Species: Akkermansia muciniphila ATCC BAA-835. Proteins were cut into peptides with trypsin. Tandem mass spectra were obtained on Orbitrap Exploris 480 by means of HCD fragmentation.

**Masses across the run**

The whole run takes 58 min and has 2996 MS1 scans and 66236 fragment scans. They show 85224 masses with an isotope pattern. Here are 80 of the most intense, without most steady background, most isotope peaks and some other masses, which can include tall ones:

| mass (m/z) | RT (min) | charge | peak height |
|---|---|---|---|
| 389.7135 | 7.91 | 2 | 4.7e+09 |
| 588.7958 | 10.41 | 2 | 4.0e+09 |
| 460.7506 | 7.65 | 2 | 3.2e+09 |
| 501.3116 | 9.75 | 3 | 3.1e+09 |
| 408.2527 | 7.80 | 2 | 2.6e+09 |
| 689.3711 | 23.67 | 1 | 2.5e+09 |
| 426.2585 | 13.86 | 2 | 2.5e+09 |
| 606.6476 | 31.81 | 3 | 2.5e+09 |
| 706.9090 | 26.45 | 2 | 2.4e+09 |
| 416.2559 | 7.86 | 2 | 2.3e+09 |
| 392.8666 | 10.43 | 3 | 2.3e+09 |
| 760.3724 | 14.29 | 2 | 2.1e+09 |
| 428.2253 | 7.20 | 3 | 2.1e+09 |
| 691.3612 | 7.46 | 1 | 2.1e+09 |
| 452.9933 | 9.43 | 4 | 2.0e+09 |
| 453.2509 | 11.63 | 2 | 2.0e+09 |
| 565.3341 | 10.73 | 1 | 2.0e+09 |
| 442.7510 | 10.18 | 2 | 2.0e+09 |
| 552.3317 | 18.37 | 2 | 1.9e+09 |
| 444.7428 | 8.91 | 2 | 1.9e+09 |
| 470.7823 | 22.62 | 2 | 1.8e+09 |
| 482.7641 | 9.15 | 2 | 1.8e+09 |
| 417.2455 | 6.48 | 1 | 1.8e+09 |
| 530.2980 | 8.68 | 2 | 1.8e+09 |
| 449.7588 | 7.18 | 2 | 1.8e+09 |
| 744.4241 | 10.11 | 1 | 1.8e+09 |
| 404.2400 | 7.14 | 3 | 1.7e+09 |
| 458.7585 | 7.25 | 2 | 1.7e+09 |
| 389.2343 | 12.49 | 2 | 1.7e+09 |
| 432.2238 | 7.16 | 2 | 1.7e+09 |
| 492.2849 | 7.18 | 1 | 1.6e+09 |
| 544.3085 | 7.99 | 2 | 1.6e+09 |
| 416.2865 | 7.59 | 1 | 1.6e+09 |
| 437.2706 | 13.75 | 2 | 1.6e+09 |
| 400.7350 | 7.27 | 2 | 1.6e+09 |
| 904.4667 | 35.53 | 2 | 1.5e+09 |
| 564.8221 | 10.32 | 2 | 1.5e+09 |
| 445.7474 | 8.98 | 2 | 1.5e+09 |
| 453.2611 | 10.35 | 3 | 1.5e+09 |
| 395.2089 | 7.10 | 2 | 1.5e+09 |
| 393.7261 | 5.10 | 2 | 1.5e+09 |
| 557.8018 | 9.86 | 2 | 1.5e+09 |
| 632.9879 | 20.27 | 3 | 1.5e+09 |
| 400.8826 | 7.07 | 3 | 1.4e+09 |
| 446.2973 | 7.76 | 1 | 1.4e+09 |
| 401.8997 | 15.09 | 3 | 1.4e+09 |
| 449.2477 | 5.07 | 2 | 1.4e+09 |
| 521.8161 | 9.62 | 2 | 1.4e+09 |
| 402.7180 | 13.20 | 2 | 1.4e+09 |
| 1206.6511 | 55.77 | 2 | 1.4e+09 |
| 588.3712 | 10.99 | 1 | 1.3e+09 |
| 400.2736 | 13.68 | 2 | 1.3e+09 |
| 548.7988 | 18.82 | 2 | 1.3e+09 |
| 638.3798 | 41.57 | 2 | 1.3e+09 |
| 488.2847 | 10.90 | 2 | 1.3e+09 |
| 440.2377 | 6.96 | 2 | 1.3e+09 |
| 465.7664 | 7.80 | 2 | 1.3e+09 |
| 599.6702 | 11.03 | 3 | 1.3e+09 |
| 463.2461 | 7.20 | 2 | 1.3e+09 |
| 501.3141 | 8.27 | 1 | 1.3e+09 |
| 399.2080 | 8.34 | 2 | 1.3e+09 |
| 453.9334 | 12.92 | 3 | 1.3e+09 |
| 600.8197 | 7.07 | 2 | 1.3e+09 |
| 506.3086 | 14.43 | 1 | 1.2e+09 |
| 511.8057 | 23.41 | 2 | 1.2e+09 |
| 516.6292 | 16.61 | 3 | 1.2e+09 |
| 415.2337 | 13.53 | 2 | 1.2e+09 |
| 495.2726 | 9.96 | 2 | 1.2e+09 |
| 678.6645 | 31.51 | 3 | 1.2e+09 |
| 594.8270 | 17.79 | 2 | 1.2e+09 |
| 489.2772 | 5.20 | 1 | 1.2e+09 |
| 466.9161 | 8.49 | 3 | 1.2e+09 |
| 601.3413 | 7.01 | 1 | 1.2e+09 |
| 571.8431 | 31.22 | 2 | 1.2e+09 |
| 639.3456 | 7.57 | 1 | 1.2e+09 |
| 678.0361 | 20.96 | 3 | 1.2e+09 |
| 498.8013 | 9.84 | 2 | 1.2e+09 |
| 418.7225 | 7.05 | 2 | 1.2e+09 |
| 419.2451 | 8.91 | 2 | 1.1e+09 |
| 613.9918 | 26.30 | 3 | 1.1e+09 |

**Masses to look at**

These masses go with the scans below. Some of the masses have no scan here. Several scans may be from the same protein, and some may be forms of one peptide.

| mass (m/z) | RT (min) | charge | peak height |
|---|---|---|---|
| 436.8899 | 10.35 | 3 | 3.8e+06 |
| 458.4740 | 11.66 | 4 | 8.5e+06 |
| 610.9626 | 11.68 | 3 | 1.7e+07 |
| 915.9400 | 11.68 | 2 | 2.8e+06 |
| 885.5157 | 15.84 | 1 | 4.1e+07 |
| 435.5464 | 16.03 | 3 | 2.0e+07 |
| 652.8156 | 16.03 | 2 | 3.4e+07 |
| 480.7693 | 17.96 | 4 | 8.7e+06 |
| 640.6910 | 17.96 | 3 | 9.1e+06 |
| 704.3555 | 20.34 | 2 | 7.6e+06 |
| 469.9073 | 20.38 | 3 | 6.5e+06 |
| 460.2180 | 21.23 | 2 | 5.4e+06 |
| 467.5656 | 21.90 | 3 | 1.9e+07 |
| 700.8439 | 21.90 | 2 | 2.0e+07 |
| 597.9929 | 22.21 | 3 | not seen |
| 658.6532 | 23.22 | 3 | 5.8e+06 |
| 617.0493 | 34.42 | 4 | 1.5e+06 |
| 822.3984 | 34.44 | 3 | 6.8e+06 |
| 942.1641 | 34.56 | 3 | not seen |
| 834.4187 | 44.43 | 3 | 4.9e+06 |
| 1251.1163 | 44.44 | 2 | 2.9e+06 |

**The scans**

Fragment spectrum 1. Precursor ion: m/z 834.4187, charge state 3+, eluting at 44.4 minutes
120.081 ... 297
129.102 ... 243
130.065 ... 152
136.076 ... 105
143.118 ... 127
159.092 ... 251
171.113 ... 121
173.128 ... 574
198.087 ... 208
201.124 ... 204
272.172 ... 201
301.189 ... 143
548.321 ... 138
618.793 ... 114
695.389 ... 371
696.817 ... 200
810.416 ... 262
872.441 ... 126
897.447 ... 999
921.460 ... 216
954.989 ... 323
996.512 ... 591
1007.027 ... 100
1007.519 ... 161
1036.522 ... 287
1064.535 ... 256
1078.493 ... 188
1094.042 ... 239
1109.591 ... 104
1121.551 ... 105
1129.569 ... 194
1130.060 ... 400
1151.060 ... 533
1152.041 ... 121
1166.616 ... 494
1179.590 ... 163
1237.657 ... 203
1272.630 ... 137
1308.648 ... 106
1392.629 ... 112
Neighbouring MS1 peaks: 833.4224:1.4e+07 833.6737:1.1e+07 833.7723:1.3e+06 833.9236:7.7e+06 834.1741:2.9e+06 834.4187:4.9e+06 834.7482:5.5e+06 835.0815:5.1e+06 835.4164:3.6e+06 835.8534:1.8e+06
Ranking:
1. SLNDYSNRQWAGLVSDFYLPR (prob. 0.90)
Source protein: Alpha-N-acetylglucosaminidase (Amuc_1220, B2URG0)
What each peak is: 272.172 = y2; 548.321 = y4; 695.389 = y5; 810.416 = y6; 897.447 = y7; 996.512 = y8; 1109.591 = y9; 1166.616 = y10; 1237.657 = y11; 954.989 = y16 2+; 1036.522 = y17 2+; 1094.042 = y18 2+; 1151.060 = y19 2+; 201.124 = b2; 1078.493 = b9; 1392.629 = b12; 696.817 = b12 2+; 173.128 = a2; 143.118 = int. GL-CO; 171.113 = int. GL; 120.081 = Imm-F; 136.076 = Imm-Y; 159.092 = Imm-W

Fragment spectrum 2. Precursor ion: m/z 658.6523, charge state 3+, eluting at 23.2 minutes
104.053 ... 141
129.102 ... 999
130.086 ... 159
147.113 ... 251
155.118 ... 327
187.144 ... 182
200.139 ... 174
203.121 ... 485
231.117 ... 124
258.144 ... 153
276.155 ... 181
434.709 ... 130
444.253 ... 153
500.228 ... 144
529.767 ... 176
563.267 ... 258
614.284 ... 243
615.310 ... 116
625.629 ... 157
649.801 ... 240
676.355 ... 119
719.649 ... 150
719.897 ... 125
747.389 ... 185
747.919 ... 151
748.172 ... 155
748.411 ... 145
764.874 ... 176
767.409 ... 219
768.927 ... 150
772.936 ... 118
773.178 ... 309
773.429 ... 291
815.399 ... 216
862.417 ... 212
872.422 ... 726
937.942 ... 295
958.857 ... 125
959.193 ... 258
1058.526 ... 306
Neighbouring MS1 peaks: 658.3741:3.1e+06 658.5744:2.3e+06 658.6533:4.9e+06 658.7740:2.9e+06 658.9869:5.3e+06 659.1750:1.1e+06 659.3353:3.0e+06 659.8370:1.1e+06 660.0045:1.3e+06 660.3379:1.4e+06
Ranking:
1. VMNTHREMLDALSAEEK (prob. 0.99)
Source protein: Alpha-N-acetylglucosaminidase (Amuc_1220, B2URG0)
What each peak is: 147.113 = y1; 276.155 = y2; 563.267 = y5; 676.355 = y6; 747.389 = y7; 862.417 = y8; 764.874 = y13 2+; 815.399 = y14 2+; 872.422 = y15 2+; 937.942 = y16 2+; 625.629 = y16 3+; 231.117 = b2; 434.709 = b7 2+; 500.228 = b8 2+; 614.284 = b10 2+; 649.801 = b11 2+; 129.102 = y1-H2O; 130.086 = y1-NH3; 258.144 = y2-H2O; 203.121 = a2; 104.053 = Imm-M

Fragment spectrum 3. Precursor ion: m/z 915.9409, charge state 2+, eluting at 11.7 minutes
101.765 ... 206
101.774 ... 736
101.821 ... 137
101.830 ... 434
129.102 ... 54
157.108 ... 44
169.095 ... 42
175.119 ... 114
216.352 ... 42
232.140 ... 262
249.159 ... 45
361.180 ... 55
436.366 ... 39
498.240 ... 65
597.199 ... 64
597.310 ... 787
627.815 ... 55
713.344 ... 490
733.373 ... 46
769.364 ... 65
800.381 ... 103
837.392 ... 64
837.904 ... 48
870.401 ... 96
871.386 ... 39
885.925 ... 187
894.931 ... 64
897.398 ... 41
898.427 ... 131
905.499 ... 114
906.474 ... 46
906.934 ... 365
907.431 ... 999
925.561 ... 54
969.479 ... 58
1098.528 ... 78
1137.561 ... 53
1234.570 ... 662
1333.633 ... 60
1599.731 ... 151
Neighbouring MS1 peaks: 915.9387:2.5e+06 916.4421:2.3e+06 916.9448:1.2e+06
Ranking:
1. LYEGNREVASDVHEGR (prob. 0.99)
Source protein: Alpha-N-acetylglucosaminidase (Amuc_1220, B2URG0)
What each peak is: 175.119 = y1; 232.140 = y2; 361.180 = y3; 498.240 = y4; 597.310 = y5; 870.401 = y8; 969.479 = y9; 1098.528 = y10; 627.815 = y11 2+; 713.344 = y13 2+; 733.373 = b6; 1234.570 = b11; 1333.633 = b12; 1599.731 = b14; 800.381 = b14 2+; 157.108 = y1-H2O; 769.364 = y14-NH3 2+; 249.159 = a2; 906.934 = parent-H2O 2+; 907.431 = parent-NH3 2+

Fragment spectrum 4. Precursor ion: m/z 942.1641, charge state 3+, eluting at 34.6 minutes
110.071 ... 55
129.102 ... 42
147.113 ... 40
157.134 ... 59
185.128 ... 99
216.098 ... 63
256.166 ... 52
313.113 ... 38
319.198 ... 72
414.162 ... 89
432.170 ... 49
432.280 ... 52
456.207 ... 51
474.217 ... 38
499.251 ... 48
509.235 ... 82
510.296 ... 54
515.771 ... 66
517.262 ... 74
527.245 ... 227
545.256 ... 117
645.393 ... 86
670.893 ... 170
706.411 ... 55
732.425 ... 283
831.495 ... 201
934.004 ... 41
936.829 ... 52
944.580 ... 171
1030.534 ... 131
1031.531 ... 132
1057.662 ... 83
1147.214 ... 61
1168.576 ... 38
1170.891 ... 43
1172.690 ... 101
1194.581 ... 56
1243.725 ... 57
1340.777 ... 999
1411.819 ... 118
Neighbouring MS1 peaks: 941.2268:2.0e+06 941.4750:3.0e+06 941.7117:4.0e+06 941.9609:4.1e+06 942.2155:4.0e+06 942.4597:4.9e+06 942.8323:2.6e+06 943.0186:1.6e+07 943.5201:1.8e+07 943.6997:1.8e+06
Ranking:
1. TNLDSYILKAEVSGVSQGASKGEMVLK (prob. 0.60)
Source protein: Alpha-N-acetylglucosaminidase (Amuc_1220, B2URG0), if the peptide is right
What each peak is: 147.113 = y1; 216.098 = b2; 129.102 = y1-H2O; 1031.531 = b9-NH3
Probable second peptide in the scan: LTDGSAPADLLVSGGVITAK (2+), giving 319.198 = y3; 432.280 = y4; 474.217 = b5; 545.256 = b6; 645.393 = y7; 732.425 = y8; 831.495 = y9; 944.580 = y10; 1057.662 = y11; 1172.690 = y12; 1243.725 = y13; 1340.777 = y14; 1411.819 = y15

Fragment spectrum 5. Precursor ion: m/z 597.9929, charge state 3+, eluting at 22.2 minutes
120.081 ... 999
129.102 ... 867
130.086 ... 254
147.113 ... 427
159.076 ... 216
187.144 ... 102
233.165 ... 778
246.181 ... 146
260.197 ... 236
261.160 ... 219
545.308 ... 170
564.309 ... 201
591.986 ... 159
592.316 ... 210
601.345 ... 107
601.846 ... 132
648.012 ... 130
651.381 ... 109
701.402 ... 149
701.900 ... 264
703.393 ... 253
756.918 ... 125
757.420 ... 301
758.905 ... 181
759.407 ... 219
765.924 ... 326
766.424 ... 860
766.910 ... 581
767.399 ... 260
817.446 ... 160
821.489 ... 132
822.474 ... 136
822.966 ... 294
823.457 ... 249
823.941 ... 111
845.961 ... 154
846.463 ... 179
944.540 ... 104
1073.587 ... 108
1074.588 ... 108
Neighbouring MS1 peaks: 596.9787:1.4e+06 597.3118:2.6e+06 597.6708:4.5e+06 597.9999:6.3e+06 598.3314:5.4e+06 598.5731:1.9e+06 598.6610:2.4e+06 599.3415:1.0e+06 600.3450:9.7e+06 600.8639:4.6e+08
Ranking:
1. TGVENKDNIYRLELK (prob. 0.90)
Source protein: Alpha-N-acetylglucosaminidase (Amuc_1220, B2URG0)
What each peak is: 147.113 = y1; 260.197 = y2; 821.489 = y6; 703.393 = y11 2+; 817.446 = y13 2+; 845.961 = y14 2+; 564.309 = y14 3+; 159.076 = b2; 129.102 = y1-H2O; 130.086 = y1-NH3; 758.905 = y12-H2O 2+; 759.407 = y12-NH3 2+; 591.986 = parent-H2O 3+; 592.316 = parent-NH3 3+; 846.463 = y14 2+ M+1

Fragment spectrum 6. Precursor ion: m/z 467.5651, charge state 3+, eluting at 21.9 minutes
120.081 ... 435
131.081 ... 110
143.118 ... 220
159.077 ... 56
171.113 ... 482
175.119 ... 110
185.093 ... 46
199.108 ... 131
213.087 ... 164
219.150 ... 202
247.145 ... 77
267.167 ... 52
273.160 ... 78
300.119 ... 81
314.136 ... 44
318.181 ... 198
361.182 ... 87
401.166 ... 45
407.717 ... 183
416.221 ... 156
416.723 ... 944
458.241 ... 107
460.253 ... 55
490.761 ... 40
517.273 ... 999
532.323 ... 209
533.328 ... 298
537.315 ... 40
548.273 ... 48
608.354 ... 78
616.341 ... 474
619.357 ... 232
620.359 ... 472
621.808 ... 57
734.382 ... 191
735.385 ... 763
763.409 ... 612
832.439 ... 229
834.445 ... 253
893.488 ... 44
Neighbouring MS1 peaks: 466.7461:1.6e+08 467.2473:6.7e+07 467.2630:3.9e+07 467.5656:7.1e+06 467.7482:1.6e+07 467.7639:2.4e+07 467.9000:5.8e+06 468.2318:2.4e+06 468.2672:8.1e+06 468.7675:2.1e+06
Ranking:
1. SAFDSGDLAAYRK (prob. 0.90)
Source protein: Alpha-N-acetylglucosaminidase (Amuc_1220, B2URG0)
What each peak is: 537.315 = y4; 608.354 = y5; 893.488 = y8; 490.761 = y9 2+; 548.273 = y10 2+; 621.808 = y11 2+; 159.077 = b2; 131.081 = a2; 120.081 = Imm-F
Probable second peptide in the scan: VAFVGVGER (2+), giving 171.113 = b2; 175.119 = y1; 318.181 = b3; 361.182 = y3; 460.253 = y4; 517.273 = y5; 616.341 = y6; 763.409 = y7; 834.445 = y8

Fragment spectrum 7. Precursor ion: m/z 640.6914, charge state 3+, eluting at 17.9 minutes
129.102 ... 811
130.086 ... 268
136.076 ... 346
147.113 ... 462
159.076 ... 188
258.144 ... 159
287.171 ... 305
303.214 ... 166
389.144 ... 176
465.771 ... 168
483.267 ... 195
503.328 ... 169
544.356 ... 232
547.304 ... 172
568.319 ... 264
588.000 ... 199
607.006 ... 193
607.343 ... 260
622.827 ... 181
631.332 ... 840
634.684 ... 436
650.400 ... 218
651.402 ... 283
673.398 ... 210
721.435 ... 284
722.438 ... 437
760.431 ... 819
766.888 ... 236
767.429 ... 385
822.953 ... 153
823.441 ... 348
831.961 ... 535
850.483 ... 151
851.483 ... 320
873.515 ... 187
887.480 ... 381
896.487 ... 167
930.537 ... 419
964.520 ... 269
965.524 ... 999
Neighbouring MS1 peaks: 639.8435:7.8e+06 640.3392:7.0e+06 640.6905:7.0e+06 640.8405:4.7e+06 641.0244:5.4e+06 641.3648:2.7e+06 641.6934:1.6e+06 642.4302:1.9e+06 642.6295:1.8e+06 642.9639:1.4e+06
Against scan 5, this peptide measures about 128.10 Da heavier. Shared peaks include that scan's b2 and y1. Moved by the same mass, divided by the ion's charge: scan 5's y14 3+ to 607.006 (y15 3+ here).
Ranking:
1. TGVENKDNIYRLELKK (prob. 0.90)
Source protein: Alpha-N-acetylglucosaminidase (Amuc_1220, B2URG0)
What each peak is: 147.113 = y1; 831.961 = y13 2+; 588.000 = y14 3+; 607.006 = y15 3+; 159.076 = b2; 258.144 = b3; 766.888 = b13 2+; 887.480 = b15 2+; 129.102 = y1-H2O; 130.086 = y1-NH3; 822.953 = y13-H2O 2+; 634.684 = parent-H2O 3+; 136.076 = Imm-Y; 607.343 = y15 3+ M+1
Probable second peptide in the scan: GSGINEAFTVRK (2+), giving 303.214 = y2; 503.328 = y4; 650.400 = y5; 721.435 = y6; 850.483 = y7; 964.520 = y8

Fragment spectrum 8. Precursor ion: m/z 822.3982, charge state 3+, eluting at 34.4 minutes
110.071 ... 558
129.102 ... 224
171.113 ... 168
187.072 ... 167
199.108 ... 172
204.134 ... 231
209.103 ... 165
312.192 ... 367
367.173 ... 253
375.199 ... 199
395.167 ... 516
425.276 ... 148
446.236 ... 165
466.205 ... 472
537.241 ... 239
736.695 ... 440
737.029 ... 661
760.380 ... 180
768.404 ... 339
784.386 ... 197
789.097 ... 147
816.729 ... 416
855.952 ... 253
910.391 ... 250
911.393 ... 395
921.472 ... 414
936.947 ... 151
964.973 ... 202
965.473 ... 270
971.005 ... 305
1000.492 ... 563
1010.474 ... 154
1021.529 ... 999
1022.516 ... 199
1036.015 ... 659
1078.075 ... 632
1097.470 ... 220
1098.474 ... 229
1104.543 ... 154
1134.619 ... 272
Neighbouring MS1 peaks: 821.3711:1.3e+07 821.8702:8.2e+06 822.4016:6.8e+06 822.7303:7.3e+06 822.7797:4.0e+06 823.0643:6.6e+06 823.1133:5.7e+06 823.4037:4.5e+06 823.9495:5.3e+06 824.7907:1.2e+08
Ranking:
1. DAAHAAFMDKMVRDELAFAGNGK (prob. 0.90)
Source protein: Alpha-N-acetylglucosaminidase (Amuc_1220, B2URG0)
What each peak is: 204.134 = y2; 375.199 = y4; 446.236 = y5; 768.404 = y14 2+; 964.973 = y17 2+; 1000.492 = y18 2+; 1036.015 = y19 2+; 1104.543 = y20 2+; 736.695 = y20 3+; 187.072 = b2; 395.167 = b4; 466.205 = b5; 537.241 = b6; 936.947 = b17 2+; 1010.474 = b18 2+; 129.102 = y1-H2O; 367.173 = a4; 209.103 = int. AH; 110.071 = Imm-H; 737.029 = y20 3+ M+1; 965.473 = y17 2+ M+1

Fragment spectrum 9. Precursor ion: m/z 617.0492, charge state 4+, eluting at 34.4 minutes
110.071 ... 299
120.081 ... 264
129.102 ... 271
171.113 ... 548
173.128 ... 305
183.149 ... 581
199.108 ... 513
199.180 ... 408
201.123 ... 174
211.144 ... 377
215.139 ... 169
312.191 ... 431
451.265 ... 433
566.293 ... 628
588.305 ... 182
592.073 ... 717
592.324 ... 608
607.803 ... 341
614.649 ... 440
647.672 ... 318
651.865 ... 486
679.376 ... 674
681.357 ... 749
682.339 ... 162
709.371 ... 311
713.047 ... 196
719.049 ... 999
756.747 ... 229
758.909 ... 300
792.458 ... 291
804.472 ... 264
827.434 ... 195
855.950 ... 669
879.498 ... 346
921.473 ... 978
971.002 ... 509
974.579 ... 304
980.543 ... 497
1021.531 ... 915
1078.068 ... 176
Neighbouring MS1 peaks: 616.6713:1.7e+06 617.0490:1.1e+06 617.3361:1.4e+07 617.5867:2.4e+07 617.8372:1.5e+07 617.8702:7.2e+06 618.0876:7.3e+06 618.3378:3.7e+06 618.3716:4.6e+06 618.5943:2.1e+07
Ranking:
1. DAAHAAFMDKMVRDELAFAGNGK (prob. 0.60)
Source protein: Alpha-N-acetylglucosaminidase (Amuc_1220, B2URG0), if the peptide is right
What each peak is: 129.102 = y1-H2O; 110.071 = Imm-H; 120.081 = Imm-F
Probable second peptide in the scan: TPIITVMGHVDHGKTSLLDYIR (4+), giving 199.108 = b2; 312.191 = b3; 451.265 = y3; 566.293 = y4; 679.376 = y5; 792.458 = y6; 879.498 = y7; 980.543 = y8

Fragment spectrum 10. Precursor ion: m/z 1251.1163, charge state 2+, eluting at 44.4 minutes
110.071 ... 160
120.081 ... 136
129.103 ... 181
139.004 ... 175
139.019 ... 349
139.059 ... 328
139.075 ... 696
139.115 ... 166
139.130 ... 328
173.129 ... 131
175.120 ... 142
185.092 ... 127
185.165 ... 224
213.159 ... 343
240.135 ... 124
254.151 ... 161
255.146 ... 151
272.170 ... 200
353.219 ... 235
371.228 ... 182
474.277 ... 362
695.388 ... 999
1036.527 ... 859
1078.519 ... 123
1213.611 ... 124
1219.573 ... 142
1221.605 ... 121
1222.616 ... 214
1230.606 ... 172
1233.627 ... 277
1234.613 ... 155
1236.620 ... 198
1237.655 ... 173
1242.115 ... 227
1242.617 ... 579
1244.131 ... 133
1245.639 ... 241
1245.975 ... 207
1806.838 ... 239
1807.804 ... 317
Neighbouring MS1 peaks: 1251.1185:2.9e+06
Same neutral mass as scan 1, in a different charge state and at about the same time. Recurring here: scan 1's y2, y5, y11 and y17 2+.
Ranking:
1. SLNDYSNRQWAGLVSDFYLPR (prob. 0.90)
Source protein: Alpha-N-acetylglucosaminidase (Amuc_1220, B2URG0)
What each peak is: 175.120 = y1; 272.170 = y2; 695.388 = y5; 1237.655 = y11; 1036.527 = y17 2+; 1806.838 = b16; 255.146 = y2-NH3; 173.129 = a2; 1242.115 = parent-H2O 2+; 1242.617 = parent-NH3 2+; 120.081 = Imm-F

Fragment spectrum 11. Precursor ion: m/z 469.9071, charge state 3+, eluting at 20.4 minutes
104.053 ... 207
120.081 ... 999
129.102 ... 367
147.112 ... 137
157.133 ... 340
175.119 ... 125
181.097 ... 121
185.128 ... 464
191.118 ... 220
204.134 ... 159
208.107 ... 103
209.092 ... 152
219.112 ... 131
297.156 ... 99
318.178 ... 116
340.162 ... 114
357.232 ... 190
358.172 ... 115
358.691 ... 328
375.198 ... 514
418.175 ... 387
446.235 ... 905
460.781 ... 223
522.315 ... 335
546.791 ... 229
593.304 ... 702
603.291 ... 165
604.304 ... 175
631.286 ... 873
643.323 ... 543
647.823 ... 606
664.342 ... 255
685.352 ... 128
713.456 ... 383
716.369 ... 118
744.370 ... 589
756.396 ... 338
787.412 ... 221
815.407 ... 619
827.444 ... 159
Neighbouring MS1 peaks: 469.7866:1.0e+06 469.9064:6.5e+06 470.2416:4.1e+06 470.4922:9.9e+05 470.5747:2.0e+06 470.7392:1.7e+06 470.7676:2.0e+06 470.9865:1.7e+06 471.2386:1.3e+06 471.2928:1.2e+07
Against scan 8, the neutral mass is about 1057.47 Da lighter. The peaks in common include scan 8's y2, y4 and y5.
Ranking:
1. MVRDELAFAGNGK (prob. 0.99)
Source protein: Alpha-N-acetylglucosaminidase (Amuc_1220, B2URG0)
What each peak is: 147.112 = y1; 204.134 = y2; 318.178 = y3; 375.198 = y4; 446.235 = y5; 593.304 = y6; 297.156 = y6 2+; 664.342 = y7; 631.286 = b5; 744.370 = b6; 815.407 = b7; 129.102 = y1-H2O; 358.172 = y4-NH3; 603.291 = a5; 787.412 = a7; 157.133 = int. LA-CO; 185.128 = int. LA; 191.118 = int. AF-CO; 219.112 = int. AF; 104.053 = Imm-M; 120.081 = Imm-F

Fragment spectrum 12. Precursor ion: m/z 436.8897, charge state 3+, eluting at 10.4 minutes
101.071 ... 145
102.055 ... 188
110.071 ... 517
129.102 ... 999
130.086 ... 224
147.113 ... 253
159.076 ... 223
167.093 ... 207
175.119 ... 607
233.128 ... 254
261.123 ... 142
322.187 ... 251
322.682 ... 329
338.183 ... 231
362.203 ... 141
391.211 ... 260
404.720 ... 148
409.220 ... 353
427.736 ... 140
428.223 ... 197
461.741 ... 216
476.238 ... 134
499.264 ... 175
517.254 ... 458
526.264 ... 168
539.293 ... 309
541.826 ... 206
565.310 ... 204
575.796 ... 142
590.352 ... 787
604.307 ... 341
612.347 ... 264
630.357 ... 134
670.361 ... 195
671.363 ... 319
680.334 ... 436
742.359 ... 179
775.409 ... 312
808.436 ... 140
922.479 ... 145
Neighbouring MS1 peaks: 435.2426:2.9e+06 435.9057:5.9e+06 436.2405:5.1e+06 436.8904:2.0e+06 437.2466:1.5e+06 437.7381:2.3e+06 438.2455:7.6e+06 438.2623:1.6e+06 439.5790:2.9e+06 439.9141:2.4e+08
Against scan 5, the neutral mass is about 483.31 Da lighter. The peaks in common include that scan's b2. Shifted by that mass, divided by the ion's charge: that scan's y6 to 338.183 (y2 here), y11 2+ to 461.741 (y7 2+ here), y13 2+ to 575.796 (y9 2+ here), y14 2+ to 604.307 (y10 2+ here).
Ranking:
1. TGVENKDNIYR (prob. 0.99)
Source protein: Alpha-N-acetylglucosaminidase (Amuc_1220, B2URG0)
What each peak is: 175.119 = y1; 338.183 = y2; 565.310 = y4; 680.334 = y5; 808.436 = y6; 404.720 = y6 2+; 922.479 = y7; 461.741 = y7 2+; 526.264 = y8 2+; 575.796 = y9 2+; 604.307 = y10 2+; 159.076 = b2; 517.254 = y8-H2O 2+; 102.055 = Imm-E

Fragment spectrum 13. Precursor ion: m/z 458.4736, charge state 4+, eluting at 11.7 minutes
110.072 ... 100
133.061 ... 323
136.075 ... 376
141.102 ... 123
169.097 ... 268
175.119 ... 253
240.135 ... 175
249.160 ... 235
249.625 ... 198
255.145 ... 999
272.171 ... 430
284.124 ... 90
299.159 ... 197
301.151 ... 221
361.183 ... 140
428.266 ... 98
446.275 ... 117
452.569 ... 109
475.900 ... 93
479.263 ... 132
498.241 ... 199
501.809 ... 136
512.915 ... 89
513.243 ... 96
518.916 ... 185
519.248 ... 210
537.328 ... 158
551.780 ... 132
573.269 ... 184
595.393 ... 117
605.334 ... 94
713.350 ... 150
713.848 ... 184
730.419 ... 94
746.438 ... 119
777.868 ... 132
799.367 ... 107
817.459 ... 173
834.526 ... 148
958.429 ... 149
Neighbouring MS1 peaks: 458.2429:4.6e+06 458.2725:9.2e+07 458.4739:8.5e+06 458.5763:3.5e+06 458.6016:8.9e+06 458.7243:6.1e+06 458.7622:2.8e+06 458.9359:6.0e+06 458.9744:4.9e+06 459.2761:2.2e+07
Same neutral mass as scan 3, at another charge and at about the same time. Shared peaks include scan 3's y1, y3, y4 and y13 2+.
Ranking:
1. LYEGNREVASDVHEGR (prob. 0.99)
Source protein: Alpha-N-acetylglucosaminidase (Amuc_1220, B2URG0)
What each peak is: 175.119 = y1; 361.183 = y3; 498.241 = y4; 249.625 = y4 2+; 299.159 = y5 2+; 799.367 = y7; 713.350 = y13 2+; 475.900 = y13 3+; 777.868 = y14 2+; 518.916 = y14 3+; 573.269 = y15 3+; 249.160 = a2; 110.072 = Imm-H; 136.075 = Imm-Y; 519.248 = y14 3+ M+1; 713.848 = y13 2+ M+1

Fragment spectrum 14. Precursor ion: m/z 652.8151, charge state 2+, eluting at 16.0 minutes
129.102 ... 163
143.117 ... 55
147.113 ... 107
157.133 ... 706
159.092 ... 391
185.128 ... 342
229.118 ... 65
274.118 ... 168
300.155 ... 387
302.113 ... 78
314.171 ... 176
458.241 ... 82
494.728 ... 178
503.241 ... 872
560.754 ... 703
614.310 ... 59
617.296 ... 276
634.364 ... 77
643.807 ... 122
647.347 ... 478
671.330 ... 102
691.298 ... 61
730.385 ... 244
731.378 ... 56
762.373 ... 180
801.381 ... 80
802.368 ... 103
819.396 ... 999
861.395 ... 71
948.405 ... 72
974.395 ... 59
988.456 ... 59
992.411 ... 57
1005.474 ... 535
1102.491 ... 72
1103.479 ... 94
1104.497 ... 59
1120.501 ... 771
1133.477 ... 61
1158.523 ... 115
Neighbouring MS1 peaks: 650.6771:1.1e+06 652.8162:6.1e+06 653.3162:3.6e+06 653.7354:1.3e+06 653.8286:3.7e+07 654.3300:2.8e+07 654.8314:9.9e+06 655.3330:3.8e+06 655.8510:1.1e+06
Ranking:
1. ALDWGDSRQEK (prob. 0.99)
Source protein: Alpha-N-acetylglucosaminidase (Amuc_1220, B2URG0)
What each peak is: 147.113 = y1; 647.347 = y5; 762.373 = y6; 819.396 = y7; 1005.474 = y8; 503.241 = y8 2+; 1120.501 = y9; 560.754 = y9 2+; 617.296 = y10 2+; 185.128 = b2; 300.155 = b3; 1158.523 = b10; 129.102 = y1-H2O; 801.381 = y7-H2O; 802.368 = y7-NH3; 988.456 = y8-NH3; 494.728 = y8-NH3 2+; 1102.491 = y9-H2O; 1103.479 = y9-NH3; 157.133 = a2; 643.807 = parent-H2O 2+; 229.118 = int. LD; 274.118 = int. DW-CO; 302.113 = int. DW; 159.092 = Imm-W

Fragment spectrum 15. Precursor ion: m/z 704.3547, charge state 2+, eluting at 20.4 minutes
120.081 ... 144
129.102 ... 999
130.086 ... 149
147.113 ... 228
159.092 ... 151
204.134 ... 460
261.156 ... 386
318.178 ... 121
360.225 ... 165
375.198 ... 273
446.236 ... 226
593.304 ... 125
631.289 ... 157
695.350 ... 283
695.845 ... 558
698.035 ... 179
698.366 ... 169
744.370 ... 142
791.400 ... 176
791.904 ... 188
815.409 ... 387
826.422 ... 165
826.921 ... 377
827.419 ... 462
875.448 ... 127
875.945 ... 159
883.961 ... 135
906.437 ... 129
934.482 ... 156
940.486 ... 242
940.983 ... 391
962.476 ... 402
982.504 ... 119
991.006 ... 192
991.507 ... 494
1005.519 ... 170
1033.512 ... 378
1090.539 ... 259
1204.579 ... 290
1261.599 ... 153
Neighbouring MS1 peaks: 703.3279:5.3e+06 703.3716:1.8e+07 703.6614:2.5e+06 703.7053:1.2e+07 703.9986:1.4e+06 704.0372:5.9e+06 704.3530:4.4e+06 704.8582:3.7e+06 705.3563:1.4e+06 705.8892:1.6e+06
Same neutral mass as scan 11, at another charge and at about the same time. Recurring here: scan 11's b6, b7, y1, y2, y3, y4, y5 and y6.
Ranking:
1. MVRDELAFAGNGK (prob. 0.99)
Source protein: Alpha-N-acetylglucosaminidase (Amuc_1220, B2URG0)
What each peak is: 147.113 = y1; 204.134 = y2; 318.178 = y3; 375.198 = y4; 446.236 = y5; 593.304 = y6; 631.289 = b5; 744.370 = b6; 815.409 = b7; 962.476 = b8; 1033.512 = b9; 1090.539 = b10; 1204.579 = b11; 1261.599 = b12; 129.102 = y1-H2O; 130.086 = y1-NH3; 934.482 = a8; 1005.519 = a9; 695.350 = parent-H2O 2+; 695.845 = parent-NH3 2+; 120.081 = Imm-F

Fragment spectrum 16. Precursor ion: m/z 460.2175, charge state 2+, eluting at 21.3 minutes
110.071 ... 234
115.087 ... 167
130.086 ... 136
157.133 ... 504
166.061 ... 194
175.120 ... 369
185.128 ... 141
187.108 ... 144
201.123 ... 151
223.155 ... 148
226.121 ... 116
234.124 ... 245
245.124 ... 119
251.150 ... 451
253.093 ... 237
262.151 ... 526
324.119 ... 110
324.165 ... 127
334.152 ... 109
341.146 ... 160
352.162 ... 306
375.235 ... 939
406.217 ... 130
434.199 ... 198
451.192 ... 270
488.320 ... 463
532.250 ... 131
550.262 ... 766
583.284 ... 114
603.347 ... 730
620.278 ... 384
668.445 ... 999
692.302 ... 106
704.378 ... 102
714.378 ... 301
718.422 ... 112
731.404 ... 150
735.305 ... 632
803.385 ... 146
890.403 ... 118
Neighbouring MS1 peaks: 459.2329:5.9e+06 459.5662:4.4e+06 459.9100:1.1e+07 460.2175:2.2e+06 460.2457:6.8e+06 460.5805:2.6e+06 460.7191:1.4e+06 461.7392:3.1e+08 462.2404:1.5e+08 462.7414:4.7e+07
Relative to scan 14, the neutral mass is about 385.20 Da lighter. Recurring here: scan 14's b2. Moved by the same mass: scan 14's y5 to 262.151 (y2 here), y7 to 434.199 (y4 here), y8 to 620.278 (y5 here), y9 to 735.305 (y6 here).
Ranking:
1. ALDWGDSR (prob. 0.99)
Source protein: Alpha-N-acetylglucosaminidase (Amuc_1220, B2URG0)
What each peak is: 175.120 = y1; 262.151 = y2; 434.199 = y4; 620.278 = y5; 735.305 = y6; 185.128 = b2; 245.124 = y2-NH3; 157.133 = a2
Probable second peptide in the scan: TPHDVPQDILSR (3+), giving 375.235 = y3; 451.192 = b4; 488.320 = y4; 550.262 = b5; 603.347 = y5; 731.404 = y6; 890.403 = b8

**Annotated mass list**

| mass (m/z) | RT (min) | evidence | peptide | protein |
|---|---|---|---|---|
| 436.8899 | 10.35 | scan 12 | TGVENKDNIYR | Alpha-N-acetylglucosaminidase (B2URG0) |
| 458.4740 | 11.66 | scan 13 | LYEGNREVASDVHEGR | Alpha-N-acetylglucosaminidase (B2URG0) |
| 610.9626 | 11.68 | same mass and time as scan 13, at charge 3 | LYEGNREVASDVHEGR | Alpha-N-acetylglucosaminidase (B2URG0) |
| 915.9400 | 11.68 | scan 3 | LYEGNREVASDVHEGR | Alpha-N-acetylglucosaminidase (B2URG0) |
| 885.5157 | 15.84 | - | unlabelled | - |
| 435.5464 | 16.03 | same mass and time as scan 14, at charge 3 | ALDWGDSRQEK | Alpha-N-acetylglucosaminidase (B2URG0) |
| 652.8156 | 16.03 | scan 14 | ALDWGDSRQEK | Alpha-N-acetylglucosaminidase (B2URG0) |
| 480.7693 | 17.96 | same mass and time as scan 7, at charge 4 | TGVENKDNIYRLELKK | Alpha-N-acetylglucosaminidase (B2URG0) |
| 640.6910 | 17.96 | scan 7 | TGVENKDNIYRLELKK | Alpha-N-acetylglucosaminidase (B2URG0) |
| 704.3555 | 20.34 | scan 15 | MVRDELAFAGNGK | Alpha-N-acetylglucosaminidase (B2URG0) |
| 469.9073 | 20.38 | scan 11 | MVRDELAFAGNGK | Alpha-N-acetylglucosaminidase (B2URG0) |
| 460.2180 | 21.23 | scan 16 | ALDWGDSR | Alpha-N-acetylglucosaminidase (B2URG0) |
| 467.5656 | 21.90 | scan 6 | SAFDSGDLAAYRK | Alpha-N-acetylglucosaminidase (B2URG0) |
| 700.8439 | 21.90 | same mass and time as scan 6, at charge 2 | SAFDSGDLAAYRK | Alpha-N-acetylglucosaminidase (B2URG0) |
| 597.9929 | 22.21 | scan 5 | TGVENKDNIYRLELK | Alpha-N-acetylglucosaminidase (B2URG0) |
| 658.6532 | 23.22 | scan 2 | VMNTHREMLDALSAEEK | Alpha-N-acetylglucosaminidase (B2URG0) |
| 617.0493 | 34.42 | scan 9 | DAAHAAFMDKMVRDELAFAGNGK (uncertain) | Alpha-N-acetylglucosaminidase (B2URG0), if the peptide is right |
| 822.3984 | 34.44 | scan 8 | DAAHAAFMDKMVRDELAFAGNGK | Alpha-N-acetylglucosaminidase (B2URG0) |
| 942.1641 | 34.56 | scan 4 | TNLDSYILKAEVSGVSQGASKGEMVLK (uncertain) | Alpha-N-acetylglucosaminidase (B2URG0), if the peptide is right |
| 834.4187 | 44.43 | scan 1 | SLNDYSNRQWAGLVSDFYLPR | Alpha-N-acetylglucosaminidase (B2URG0) |
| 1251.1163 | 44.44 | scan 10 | SLNDYSNRQWAGLVSDFYLPR | Alpha-N-acetylglucosaminidase (B2URG0) |

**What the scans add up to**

- Scans 1, 2, 3, 5, 6, 7, 8, 10, 11, 12, 13, 14, 15 and 16: 11 peptides of Alpha-N-acetylglucosaminidase (Amuc_1220, B2URG0). These scans cover residues 571-583, 614-624, 645-665, 684-706, 723-739 and 788-819 of its 852 residues. Scans 4 and 9 may belong here too.